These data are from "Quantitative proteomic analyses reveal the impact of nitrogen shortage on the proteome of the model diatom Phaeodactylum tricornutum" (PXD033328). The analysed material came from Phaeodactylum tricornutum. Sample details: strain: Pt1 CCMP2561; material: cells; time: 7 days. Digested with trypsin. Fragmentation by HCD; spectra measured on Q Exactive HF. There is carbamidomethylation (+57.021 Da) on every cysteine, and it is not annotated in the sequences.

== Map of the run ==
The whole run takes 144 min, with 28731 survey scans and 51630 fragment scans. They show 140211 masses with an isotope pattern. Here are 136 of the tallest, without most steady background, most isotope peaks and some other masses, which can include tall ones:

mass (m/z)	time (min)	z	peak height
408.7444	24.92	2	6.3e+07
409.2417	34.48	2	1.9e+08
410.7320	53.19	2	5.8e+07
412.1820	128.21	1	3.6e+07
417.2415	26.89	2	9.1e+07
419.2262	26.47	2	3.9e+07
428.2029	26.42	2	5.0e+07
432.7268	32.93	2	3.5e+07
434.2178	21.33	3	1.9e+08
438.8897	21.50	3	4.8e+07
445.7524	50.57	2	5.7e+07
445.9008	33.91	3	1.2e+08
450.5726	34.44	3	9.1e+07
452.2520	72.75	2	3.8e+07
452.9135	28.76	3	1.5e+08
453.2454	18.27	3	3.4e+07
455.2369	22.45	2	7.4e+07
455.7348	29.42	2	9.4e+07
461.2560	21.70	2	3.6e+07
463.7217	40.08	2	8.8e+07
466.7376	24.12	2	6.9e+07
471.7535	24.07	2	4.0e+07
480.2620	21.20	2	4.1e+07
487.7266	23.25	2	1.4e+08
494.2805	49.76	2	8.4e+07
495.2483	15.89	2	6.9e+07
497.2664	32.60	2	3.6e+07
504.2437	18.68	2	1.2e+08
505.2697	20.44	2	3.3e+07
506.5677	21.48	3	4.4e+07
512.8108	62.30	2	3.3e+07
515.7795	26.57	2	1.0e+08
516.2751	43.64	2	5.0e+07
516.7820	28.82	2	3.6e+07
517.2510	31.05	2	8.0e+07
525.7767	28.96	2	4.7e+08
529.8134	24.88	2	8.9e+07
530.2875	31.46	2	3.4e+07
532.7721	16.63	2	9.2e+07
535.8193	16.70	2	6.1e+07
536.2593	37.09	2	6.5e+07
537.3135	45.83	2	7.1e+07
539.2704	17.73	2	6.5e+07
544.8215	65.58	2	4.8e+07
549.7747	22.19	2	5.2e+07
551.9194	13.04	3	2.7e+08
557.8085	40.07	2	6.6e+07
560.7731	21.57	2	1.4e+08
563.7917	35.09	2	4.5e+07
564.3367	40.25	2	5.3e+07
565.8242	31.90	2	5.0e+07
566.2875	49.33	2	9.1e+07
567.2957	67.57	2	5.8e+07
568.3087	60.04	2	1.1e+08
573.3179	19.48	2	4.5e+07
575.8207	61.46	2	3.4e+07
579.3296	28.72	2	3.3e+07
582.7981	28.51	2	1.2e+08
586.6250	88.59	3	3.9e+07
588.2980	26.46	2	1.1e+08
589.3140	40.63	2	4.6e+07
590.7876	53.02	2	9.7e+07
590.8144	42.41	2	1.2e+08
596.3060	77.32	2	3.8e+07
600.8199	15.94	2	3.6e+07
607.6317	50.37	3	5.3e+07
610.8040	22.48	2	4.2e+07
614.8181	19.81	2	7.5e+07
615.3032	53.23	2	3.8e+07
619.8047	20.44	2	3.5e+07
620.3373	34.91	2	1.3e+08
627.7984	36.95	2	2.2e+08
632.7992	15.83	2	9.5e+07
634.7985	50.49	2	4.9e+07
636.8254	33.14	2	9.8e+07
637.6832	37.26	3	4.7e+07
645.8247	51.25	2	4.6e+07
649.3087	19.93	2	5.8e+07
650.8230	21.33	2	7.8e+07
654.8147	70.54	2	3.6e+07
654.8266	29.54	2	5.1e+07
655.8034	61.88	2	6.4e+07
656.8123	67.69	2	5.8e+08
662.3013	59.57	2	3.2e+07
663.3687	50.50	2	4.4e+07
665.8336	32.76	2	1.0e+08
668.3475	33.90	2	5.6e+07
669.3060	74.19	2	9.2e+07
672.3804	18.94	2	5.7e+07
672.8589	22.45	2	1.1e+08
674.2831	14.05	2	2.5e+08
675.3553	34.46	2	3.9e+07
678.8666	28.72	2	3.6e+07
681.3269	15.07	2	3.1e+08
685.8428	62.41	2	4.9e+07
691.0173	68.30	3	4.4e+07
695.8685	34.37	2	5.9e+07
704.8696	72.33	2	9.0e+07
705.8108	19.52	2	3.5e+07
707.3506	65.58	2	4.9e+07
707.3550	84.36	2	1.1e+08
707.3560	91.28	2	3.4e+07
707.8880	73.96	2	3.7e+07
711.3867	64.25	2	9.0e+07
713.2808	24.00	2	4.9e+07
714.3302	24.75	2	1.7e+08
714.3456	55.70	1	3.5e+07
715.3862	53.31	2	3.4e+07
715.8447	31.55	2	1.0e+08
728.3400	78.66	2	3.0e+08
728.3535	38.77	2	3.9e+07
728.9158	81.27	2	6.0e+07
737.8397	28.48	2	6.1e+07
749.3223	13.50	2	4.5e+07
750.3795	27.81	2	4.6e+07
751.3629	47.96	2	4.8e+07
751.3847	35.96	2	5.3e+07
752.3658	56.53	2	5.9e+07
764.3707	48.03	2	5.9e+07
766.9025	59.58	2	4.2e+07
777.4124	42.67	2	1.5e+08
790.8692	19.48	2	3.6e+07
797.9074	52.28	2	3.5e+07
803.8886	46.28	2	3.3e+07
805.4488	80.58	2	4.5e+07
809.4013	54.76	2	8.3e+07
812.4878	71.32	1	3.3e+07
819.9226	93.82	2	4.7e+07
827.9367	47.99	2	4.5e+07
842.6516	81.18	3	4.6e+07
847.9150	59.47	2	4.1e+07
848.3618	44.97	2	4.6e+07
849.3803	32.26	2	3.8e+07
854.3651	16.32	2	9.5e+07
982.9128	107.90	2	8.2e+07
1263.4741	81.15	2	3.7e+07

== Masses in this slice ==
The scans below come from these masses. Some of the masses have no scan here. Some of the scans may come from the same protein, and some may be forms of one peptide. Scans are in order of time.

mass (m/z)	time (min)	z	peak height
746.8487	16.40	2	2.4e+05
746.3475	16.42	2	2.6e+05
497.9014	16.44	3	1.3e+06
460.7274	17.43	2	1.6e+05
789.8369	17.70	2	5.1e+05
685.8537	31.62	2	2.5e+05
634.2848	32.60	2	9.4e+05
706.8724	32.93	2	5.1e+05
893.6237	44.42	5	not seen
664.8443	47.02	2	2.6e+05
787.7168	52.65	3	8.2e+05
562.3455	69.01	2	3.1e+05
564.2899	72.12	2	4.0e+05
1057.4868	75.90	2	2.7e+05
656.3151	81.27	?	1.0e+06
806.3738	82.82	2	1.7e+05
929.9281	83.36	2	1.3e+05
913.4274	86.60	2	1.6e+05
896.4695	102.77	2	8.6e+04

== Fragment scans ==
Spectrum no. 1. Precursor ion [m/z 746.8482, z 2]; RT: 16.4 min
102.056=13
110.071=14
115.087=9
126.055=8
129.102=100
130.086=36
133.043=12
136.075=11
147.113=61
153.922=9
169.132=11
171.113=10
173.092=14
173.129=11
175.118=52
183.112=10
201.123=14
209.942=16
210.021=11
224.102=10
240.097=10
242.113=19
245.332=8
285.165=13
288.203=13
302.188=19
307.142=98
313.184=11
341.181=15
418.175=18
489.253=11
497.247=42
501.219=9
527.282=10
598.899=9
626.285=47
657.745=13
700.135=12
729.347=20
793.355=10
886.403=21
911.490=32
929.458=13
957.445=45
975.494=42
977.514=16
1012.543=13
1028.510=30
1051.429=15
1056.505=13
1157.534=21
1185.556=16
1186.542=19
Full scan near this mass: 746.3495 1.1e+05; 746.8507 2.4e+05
What each peak is:
147.113	y1 +K
307.142	y2 +C
285.165	b3 +AGR
497.247	b5 +PD
626.285	b6 +E
886.403	b8 +PY
957.445	b9 +A
1056.505	b10 +V
1185.556	b11 +E
129.102	y1-18
130.086	y1-17
418.175	y3-18
1028.510	a10
102.056	imm(E)
133.043	imm(C(cam))
136.075	imm(Y)
Rank 1: AGRPDEPYAVECK via the M+1 peak, probability 0.99
Source protein: TNase-like domain-containing protein (PHATRDRAFT_50440, B7GE46)

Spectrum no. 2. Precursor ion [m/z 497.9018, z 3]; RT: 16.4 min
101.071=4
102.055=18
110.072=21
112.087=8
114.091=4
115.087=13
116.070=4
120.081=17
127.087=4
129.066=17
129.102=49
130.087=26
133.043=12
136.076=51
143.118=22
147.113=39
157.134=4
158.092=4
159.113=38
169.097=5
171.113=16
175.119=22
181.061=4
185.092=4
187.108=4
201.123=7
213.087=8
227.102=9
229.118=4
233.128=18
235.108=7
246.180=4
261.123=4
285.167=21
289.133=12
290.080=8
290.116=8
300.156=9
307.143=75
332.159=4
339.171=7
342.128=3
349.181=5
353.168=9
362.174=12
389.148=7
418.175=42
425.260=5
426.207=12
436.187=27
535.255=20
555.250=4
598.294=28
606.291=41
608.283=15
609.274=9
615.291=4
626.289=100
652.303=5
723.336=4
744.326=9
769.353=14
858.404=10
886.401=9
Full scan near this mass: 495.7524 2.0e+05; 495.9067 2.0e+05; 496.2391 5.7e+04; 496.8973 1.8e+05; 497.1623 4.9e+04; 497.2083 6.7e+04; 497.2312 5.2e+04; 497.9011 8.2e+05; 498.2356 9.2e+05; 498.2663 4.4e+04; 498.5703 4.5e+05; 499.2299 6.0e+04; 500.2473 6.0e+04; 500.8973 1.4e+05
What each peak is:
147.113	y1 +K
307.143	y2 +C
436.187	y3 +E
535.255	y4 +V
606.291	y5 +A
769.353	y6 +Y
129.066	b2 +AG
285.167	b3 +R
626.289	b6 +PDE
723.336	b7 +P
362.174	b7(2+)
886.401	b8 +Y
129.102	y1-18
130.087	y1-17
289.133	y2-18
290.116	y2-17
418.175	y3-18
608.283	b6-18
353.168	b7-18(2+)
101.071	a2
598.294	a6
858.404	a8
143.118	int. AV-28
171.113	int. AV
185.092	int. PD-28
201.123	int. VE-28
213.087	int. PD
227.102	int. EP
229.118	int. VE
233.128	int. PY-28
235.108	int. YA
261.123	int. PY
290.080	int. EC
300.156	int. AVE
332.159	int. PYA
342.128	int. PDE
389.148	int. VEC
426.207	int. GRPD
102.055	imm(E)
112.087	imm(R-17)
133.043	imm(C(cam))
136.076	imm(Y)
Rank 1: AGRPDEPYAVECK, probability 0.99
Source protein: TNase-like domain-containing protein (PHATRDRAFT_50440, B7GE46)

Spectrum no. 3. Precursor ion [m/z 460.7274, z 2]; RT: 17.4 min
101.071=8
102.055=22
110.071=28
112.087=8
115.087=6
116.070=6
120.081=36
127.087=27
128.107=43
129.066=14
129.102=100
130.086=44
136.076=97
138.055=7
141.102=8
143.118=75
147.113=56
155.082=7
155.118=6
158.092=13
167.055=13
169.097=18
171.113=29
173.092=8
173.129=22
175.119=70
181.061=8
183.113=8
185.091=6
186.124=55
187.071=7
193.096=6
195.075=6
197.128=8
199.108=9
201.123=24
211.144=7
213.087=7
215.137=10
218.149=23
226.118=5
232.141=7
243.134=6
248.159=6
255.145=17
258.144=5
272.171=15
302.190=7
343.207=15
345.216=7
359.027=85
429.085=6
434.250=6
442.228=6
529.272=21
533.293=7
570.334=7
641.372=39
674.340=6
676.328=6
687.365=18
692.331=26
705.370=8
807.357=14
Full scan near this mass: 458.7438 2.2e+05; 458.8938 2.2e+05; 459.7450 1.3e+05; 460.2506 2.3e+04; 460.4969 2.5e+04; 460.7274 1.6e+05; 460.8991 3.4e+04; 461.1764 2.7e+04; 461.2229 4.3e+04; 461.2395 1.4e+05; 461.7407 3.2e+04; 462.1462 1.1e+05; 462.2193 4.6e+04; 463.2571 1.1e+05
What each peak is:
175.119	y1 +R
272.171	y2 +P
343.207	y3 +A
529.272	y5 +GE
692.331	y6 +Y
807.357	y7 +D
158.092	y1-17
255.145	y2-17
201.123	a2
102.055	imm(E)
112.087	imm(R-17)
136.076	imm(Y)
Rank 1: IDYGEAPR, probability 0.95
Source protein: TNase-like domain-containing protein (PHATRDRAFT_50440, B7GE46)

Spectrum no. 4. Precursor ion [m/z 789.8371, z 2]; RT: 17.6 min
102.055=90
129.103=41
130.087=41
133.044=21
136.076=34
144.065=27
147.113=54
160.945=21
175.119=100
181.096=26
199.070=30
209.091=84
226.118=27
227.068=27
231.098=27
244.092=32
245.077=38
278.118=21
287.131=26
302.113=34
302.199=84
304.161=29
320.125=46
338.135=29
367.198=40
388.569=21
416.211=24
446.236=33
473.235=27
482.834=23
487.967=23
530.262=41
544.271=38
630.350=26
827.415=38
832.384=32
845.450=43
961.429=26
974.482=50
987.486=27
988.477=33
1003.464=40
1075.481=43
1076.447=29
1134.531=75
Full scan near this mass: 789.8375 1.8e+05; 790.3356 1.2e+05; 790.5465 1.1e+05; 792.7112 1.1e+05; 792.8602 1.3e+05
What each peak is:
175.119	y1 +R
304.161	y2 +E
446.236	y4 +AA
630.350	y6 +AI
845.450	y8 +NT
974.482	y9 +E
1134.531	y10 +C
245.077	b2 +ED
287.131	y2-17
227.068	b2-18
102.055	a1
133.044	imm(C(cam))
Rank 1: EDEACENTAIAAER, probability 0.99
Source protein: ENTH domain-containing protein (PTTT1_LOCUS24079, A0A8J9S9L4)

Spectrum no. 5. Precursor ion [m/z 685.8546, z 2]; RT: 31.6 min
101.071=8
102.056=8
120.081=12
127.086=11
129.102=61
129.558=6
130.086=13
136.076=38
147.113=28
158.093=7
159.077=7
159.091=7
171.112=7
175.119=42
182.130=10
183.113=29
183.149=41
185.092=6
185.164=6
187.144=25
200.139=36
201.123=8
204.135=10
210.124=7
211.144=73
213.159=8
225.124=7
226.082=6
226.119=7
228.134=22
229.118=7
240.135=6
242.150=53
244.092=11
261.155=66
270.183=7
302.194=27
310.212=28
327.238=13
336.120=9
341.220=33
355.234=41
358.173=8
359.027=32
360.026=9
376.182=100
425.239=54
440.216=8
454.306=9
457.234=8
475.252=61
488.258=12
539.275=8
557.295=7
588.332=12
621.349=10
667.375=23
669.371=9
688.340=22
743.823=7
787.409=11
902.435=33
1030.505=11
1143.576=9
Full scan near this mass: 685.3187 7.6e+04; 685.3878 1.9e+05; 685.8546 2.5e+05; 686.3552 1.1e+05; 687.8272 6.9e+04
What each peak is:
175.119	y1 +R
488.258	y5
688.340	y7 +AE
787.409	y8 +V
902.435	y9 +D
1143.576	y11 +LQ
228.134	b2 +QV
341.220	b3 +L
158.093	y1-17
210.124	b2-18
101.071	a1
200.139	a2
102.056	imm(E)
Rank 1: QVLQDVAEAGQGR, probability 0.99
Source protein: Uncharacterized protein (PTTT1_LOCUS40870, A0A8J9TAJ1)

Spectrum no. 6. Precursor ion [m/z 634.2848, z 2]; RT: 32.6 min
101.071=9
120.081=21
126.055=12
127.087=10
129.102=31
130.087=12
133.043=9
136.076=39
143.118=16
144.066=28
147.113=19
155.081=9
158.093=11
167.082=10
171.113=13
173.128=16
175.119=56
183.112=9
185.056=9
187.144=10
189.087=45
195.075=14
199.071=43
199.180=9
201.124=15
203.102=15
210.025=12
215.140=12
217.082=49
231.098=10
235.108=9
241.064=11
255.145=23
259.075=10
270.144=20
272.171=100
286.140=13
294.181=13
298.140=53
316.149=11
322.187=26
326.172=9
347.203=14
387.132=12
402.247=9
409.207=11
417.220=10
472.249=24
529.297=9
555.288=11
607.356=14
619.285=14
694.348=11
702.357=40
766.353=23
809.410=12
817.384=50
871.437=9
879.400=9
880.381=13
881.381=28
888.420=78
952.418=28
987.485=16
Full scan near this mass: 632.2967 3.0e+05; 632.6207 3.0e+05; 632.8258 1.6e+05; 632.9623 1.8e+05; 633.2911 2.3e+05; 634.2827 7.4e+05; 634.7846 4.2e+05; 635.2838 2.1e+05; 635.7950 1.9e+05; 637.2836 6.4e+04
What each peak is:
175.119	y1 +R
272.171	y2 +P
472.249	y4 +AE
619.285	y5 +M(ox)
766.353	y6 +F
881.381	y7 +D
952.418	y8 +A
217.082	b2 +DT
316.149	b3 +V
158.093	y1-17
255.145	y2-17
555.288	y5-64
702.357	y6-64
817.384	y7-64
888.420	y8-64
987.485	y9-64
199.071	b2-18
298.140	b3-18
189.087	a2
143.118	int. VA-28
171.113	int. VA
173.128	int. TV-28
183.112	int. TV-18
201.124	int. TV
286.140	int. VAD
120.081	imm(F)
Rank 1: DTVADFM(ox)AEPR, probability 0.99
Source protein: ABM domain-containing protein (PHATRDRAFT_38325, B7G5K2)

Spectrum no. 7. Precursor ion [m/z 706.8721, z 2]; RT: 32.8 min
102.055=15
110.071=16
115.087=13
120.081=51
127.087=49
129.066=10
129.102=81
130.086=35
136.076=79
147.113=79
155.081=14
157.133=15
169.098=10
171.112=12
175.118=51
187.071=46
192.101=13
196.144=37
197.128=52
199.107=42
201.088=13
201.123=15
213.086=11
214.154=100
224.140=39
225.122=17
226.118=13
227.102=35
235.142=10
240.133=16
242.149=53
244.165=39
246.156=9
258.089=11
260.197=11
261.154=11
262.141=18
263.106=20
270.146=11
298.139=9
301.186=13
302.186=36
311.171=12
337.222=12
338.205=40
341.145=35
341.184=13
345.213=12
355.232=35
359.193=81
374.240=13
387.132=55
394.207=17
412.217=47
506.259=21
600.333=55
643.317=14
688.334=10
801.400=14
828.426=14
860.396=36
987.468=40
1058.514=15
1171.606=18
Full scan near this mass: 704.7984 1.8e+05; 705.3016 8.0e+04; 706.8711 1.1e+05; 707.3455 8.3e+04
What each peak is:
147.113	y1 +K
260.197	y2 +I
374.240	y3 +N
600.333	y5 +PE
801.400	y7 +SN
987.468	y9 +GE
1058.514	y10 +A
1171.606	y11 +L
242.149	b2 +QL
355.232	b3 +L
129.102	y1-18
130.086	y1-17
224.140	b2-18
225.122	b2-17
337.222	b3-18
338.205	b3-17
214.154	a2
341.145	int. NPE
102.055	imm(E)
Rank 1: QLLAGESNPENIK, probability 0.99
Source protein: ENTH domain-containing protein (PTTT1_LOCUS24079, A0A8J9S9L4)

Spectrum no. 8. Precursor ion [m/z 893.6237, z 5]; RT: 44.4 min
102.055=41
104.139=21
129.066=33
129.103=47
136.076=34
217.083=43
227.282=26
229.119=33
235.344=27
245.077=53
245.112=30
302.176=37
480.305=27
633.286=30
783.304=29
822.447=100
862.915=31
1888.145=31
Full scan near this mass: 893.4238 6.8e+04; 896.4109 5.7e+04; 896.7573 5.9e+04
What each peak is:
862.915	y15(2+)
102.055	imm(E)
Rank 1: TTDLWTPTECVAEFIACLENAATAATVLPSFDKDDTLAM(ox)R via the M+3 peak, probability 0.35 or TTDLWTPTECVAEFIACLEN(deam)AATAATVLPSFDKDDTLAM(ox)R via the M+2 peak, probability 0.25 or DVM(ox)RSGQRELEILLEAKPLVSDDDDFAGIDENDGDTWQR, probability 0.10
Source protein: THIF-type NAD/FAD binding fold domain-containing protein (PTTT1_LOCUS51279, A0A8J9TZ03), if the peptide is right

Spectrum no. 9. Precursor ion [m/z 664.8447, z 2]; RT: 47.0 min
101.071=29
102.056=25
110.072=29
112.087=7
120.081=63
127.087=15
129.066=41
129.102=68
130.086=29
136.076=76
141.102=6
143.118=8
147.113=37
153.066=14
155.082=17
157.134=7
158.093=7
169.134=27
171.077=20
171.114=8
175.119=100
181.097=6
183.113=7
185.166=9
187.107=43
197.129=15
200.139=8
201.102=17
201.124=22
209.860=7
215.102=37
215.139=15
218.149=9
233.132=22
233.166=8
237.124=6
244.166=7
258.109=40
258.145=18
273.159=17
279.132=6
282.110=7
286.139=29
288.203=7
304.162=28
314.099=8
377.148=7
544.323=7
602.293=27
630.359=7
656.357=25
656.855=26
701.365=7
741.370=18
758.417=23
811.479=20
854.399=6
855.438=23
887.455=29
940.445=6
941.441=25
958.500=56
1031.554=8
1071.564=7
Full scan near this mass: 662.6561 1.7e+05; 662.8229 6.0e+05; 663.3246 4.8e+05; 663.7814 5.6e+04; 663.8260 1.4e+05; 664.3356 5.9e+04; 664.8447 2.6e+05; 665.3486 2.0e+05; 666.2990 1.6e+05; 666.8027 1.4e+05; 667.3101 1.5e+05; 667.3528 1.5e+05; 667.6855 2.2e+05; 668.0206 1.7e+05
What each peak is:
175.119	y1 +R
630.359	y5
758.417	y6 +Q
887.455	y7 +E
958.500	y8 +A
129.066	b2 +GA
258.109	b3 +E
158.093	y1-17
101.071	a2
102.056	imm(E)
112.087	imm(R-17)
Rank 1: GAELAEQNLLDR, probability 0.99
Source protein: Uncharacterized protein (PTTT1_LOCUS37661, A0A8J9SBP0)

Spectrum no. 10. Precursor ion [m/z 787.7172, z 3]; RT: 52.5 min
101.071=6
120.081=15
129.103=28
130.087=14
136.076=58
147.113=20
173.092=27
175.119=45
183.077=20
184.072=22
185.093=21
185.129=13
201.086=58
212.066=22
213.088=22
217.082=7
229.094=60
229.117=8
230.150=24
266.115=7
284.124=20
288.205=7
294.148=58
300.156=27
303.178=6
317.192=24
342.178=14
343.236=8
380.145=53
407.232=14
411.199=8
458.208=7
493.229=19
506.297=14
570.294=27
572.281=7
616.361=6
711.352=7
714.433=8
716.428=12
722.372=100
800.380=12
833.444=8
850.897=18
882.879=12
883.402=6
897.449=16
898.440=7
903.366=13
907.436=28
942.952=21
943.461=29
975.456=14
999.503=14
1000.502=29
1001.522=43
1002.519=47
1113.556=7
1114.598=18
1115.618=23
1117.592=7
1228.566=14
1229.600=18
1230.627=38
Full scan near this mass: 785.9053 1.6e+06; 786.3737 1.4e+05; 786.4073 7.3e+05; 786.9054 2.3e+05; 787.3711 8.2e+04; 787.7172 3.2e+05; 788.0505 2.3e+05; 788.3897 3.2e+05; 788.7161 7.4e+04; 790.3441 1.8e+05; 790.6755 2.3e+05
What each peak is:
175.119	y1 +R
317.192	y3 +AA
882.879	y16(2+)
201.086	b2 +EA
300.156	b3 +V
572.281	y6-64
850.897	y16-64(2+)
183.077	b2-18
173.092	a2
Rank 1: EAVLALTNTRPLDSDEGM(ox)DAAR, probability 0.60
Source protein: TNase-like domain-containing protein (PHATRDRAFT_50440, B7GE46), if the peptide is right

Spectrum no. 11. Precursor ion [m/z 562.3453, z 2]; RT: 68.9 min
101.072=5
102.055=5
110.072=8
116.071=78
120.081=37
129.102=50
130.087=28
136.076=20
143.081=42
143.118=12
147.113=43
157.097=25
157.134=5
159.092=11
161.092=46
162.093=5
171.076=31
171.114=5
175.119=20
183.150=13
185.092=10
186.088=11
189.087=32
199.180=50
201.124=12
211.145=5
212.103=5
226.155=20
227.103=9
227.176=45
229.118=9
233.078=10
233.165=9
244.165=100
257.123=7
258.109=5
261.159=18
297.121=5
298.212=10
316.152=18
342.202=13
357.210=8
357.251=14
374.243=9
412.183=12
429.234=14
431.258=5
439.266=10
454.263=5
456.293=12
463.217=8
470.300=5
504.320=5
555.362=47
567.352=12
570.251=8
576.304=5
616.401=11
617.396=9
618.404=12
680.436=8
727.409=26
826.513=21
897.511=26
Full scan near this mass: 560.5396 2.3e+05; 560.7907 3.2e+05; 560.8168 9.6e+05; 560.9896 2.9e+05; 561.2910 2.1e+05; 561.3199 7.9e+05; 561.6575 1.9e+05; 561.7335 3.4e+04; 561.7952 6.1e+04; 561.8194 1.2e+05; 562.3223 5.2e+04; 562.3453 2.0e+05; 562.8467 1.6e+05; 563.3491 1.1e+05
What each peak is:
175.119	y1 +R
456.293	y4 +PAL
555.362	y5 +V
727.409	y7 +GD
897.511	y9 +AV
227.176	b2 +LL
298.212	b3 +A
439.266	y4-17
199.180	a2
Rank 1: LLAVGDVPALR, probability 0.99
Source protein: TNase-like domain-containing protein (PHATRDRAFT_50440, B7GE46)

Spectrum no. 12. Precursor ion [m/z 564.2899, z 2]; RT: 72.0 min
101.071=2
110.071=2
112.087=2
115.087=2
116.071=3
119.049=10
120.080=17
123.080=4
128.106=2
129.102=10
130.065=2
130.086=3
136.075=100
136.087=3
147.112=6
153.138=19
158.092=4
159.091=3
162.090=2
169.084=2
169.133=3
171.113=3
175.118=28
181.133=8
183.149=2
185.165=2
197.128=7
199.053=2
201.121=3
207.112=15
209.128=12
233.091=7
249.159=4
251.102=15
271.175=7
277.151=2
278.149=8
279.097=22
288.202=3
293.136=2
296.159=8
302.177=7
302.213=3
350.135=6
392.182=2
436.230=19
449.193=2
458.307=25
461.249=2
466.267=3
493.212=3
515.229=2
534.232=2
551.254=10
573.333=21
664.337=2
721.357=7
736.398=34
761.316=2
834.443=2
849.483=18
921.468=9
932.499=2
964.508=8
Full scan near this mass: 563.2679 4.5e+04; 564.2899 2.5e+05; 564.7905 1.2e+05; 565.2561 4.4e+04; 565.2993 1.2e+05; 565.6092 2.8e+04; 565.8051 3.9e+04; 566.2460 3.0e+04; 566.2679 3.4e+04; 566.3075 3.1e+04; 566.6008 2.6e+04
What each peak is:
175.118	y1 +R
288.202	y2 +L
458.307	y4 +AV
573.333	y5 +D
736.398	y6 +Y
849.483	y7 +I
964.508	y8 +D
279.097	b2 +YD
392.182	b3 +I
158.092	y1-17
271.175	y2-17
251.102	a2
171.113	int. AV
350.135	int. YDA
112.087	imm(R-17)
136.075	imm(Y)
Rank 1: YDIYDAVLR, probability 0.99
Source protein: ENTH domain-containing protein (PTTT1_LOCUS24079, A0A8J9S9L4)

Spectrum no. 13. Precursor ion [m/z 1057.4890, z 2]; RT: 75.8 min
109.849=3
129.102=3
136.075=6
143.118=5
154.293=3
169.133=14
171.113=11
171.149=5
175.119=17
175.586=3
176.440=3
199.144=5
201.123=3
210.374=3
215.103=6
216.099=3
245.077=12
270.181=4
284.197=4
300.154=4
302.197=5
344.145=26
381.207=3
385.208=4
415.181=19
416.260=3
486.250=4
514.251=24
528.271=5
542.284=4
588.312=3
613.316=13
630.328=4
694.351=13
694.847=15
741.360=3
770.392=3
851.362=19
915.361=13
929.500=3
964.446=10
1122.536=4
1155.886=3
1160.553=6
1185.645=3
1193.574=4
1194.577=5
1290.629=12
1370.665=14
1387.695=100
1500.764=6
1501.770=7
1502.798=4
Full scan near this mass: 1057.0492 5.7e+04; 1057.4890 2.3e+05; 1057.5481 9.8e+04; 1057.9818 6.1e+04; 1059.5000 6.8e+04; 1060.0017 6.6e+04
What each peak is: no ion series assigned
Rank 1: no peptide assigned
Seems to contain ions of: AVVDEVLPPAYLSEQNNVR (2+), giving b2 171.113, y1 175.119, b3 270.181, b4 385.208, b5 514.251, b6 613.316, y5 630.328, y12 1387.695

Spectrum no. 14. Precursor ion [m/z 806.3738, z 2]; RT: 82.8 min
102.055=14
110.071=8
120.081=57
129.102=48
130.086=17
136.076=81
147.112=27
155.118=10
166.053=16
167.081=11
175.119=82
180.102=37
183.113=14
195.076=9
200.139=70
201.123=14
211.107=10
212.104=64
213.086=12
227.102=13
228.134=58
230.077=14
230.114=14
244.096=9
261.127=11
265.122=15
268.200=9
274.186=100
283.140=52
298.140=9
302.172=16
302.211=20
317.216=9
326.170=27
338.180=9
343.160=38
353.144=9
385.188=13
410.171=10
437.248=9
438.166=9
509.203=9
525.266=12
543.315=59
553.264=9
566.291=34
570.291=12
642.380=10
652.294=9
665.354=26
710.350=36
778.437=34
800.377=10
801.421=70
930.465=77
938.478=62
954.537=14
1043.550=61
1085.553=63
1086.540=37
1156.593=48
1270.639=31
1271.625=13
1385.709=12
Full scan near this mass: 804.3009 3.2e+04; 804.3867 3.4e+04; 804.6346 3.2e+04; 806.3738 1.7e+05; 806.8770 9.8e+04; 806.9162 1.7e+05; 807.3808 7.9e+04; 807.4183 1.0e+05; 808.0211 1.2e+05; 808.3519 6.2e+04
What each peak is:
175.119	y1 +R
338.180	y2 +Y
437.248	y3 +V
566.291	y4 +E
665.354	y5 +V
778.437	y6 +L
938.478	y7 +C
1085.553	y8 +F
1156.593	y9 +A
1270.639	y10 +N
570.291	y9-17(2+)
438.166	b4-18
509.203	b5-18
102.055	a1
283.140	int. PNA
120.081	imm(F)
136.076	imm(Y)
Rank 1: EDPNAFCLVEVYR, probability 0.99
Source protein: ABM domain-containing protein (PHATRDRAFT_38325, B7G5K2)

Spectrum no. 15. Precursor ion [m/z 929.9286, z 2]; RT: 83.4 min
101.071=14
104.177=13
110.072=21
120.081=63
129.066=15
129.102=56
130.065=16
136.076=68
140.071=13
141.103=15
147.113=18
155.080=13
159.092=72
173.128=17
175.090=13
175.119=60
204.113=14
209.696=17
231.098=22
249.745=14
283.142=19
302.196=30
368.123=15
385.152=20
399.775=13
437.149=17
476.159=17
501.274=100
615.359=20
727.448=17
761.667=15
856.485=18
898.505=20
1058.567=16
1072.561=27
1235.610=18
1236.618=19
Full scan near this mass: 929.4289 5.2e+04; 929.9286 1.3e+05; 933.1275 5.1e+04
What each peak is:
175.119	y1 +R
501.274	y4 +PQT
727.448	y6 +LL
856.485	y7 +E
1072.561	y9 +SE
1235.610	y10 +Y
476.159	b3 +WCE
437.149	int. CEF
101.071	imm(Q)
120.081	imm(F)
136.076	imm(Y)
159.092	imm(W)
1236.618	y10 M+1
Rank 1: WCEFYSEELLPQTR via the M+1 peak, probability 0.99
Source protein: ENTH domain-containing protein (PTTT1_LOCUS24079, A0A8J9S9L4)

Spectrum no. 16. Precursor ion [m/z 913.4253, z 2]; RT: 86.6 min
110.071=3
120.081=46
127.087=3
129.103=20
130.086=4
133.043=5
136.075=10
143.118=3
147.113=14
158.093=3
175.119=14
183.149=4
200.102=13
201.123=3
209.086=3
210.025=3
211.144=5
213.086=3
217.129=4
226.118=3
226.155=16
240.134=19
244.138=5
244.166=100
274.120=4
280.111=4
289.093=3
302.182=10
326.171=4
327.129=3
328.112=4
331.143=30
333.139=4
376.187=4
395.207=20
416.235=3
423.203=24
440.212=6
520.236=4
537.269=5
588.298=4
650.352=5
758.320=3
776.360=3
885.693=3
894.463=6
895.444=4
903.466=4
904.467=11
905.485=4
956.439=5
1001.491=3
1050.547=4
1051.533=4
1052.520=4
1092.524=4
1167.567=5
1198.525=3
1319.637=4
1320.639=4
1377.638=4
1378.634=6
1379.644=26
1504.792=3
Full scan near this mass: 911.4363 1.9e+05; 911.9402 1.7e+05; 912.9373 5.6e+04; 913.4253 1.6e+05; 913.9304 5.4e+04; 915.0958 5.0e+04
What each peak is:
147.113	y1 +K
244.166	y2 +P
588.298	y5 +SQE
1092.524	y9
1319.637	y12 +GGL
200.102	b2 +AQ
129.103	y1-18
130.086	y1-17
226.155	y2-18
376.187	int. LFD
120.081	imm(F)
133.043	imm(C(cam))
1320.639	y12 M+1
Rank 1: AQCFGGLFDEISQEPK, probability 0.90
Source protein: ENTH domain-containing protein (PTTT1_LOCUS24079, A0A8J9S9L4)

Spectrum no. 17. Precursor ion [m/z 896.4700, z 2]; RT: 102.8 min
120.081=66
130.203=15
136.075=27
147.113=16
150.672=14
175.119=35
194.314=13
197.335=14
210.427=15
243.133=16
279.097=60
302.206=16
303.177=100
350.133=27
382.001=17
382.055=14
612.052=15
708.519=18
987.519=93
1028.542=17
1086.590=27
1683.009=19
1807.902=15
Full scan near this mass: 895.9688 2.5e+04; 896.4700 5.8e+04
What each peak is:
175.119	y1 +R
303.177	y2 +Q
987.519	y10
1086.590	y11 +V
279.097	b2 +DY
350.133	b3 +A
243.133	int. IE
136.075	imm(Y)
Rank 1: DYAIELVGAGLATVDQR via the M+1 peak, probability 0.90
Source protein: TNase-like domain-containing protein (PHATRDRAFT_50440, B7GE46)

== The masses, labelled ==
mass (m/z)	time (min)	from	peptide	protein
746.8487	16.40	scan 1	AGRPDEPYAVECK via the M+1 peak	TNase-like domain-containing protein (B7GE46)
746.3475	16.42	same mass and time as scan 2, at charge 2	AGRPDEPYAVECK	TNase-like domain-containing protein (B7GE46)
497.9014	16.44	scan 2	AGRPDEPYAVECK	TNase-like domain-containing protein (B7GE46)
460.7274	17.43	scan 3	IDYGEAPR	TNase-like domain-containing protein (B7GE46)
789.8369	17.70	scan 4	EDEACENTAIAAER	ENTH domain-containing protein (A0A8J9S9L4)
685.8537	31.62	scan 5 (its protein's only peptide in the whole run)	QVLQDVAEAGQGR	Uncharacterized protein (A0A8J9TAJ1) (rests on one peptide)
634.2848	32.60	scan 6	DTVADFM(ox)AEPR	ABM domain-containing protein (B7G5K2)
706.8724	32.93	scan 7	QLLAGESNPENIK	ENTH domain-containing protein (A0A8J9S9L4)
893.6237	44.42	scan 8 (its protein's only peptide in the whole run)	TTDLWTPTECVAEFIACLENAATAATVLPSFDKDDTLAM(ox)R via the M+3 peak (only a guess)	THIF-type NAD/FAD binding fold domain-containing protein (A0A8J9TZ03), if the peptide is right (rests on one peptide)
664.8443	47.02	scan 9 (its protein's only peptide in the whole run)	GAELAEQNLLDR	Uncharacterized protein (A0A8J9SBP0) (rests on one peptide)
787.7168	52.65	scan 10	EAVLALTNTRPLDSDEGM(ox)DAAR (uncertain)	TNase-like domain-containing protein (B7GE46), if the peptide is right
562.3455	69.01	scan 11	LLAVGDVPALR	TNase-like domain-containing protein (B7GE46)
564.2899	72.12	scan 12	YDIYDAVLR	ENTH domain-containing protein (A0A8J9S9L4)
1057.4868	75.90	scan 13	no label	-
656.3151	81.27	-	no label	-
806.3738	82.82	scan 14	EDPNAFCLVEVYR	ABM domain-containing protein (B7G5K2)
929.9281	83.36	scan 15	WCEFYSEELLPQTR via the M+1 peak	ENTH domain-containing protein (A0A8J9S9L4)
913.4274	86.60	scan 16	AQCFGGLFDEISQEPK	ENTH domain-containing protein (A0A8J9S9L4)
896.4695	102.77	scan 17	DYAIELVGAGLATVDQR via the M+1 peak	TNase-like domain-containing protein (B7GE46)

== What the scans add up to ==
- Scans 1, 2, 3, 11 and 17: 4 peptides of TNase-like domain-containing protein (PHATRDRAFT_50440, B7GE46). These scans cover residues 348-358, 432-444, 659-675 and 677-684 of its 965 residues. Scan 10 may belong here too.
- Scans 4, 7, 12, 15 and 16: 5 peptides of ENTH domain-containing protein (PTTT1_LOCUS24079, A0A8J9S9L4). These scans cover residues 291-299, 359-371, 387-402, 439-452 and 488-501 of its 605 residues.
- Scans 6 and 14: 2 peptides of ABM domain-containing protein (PHATRDRAFT_38325, B7G5K2). These scans cover residues 51-63 and 82-92 of its 117 residues.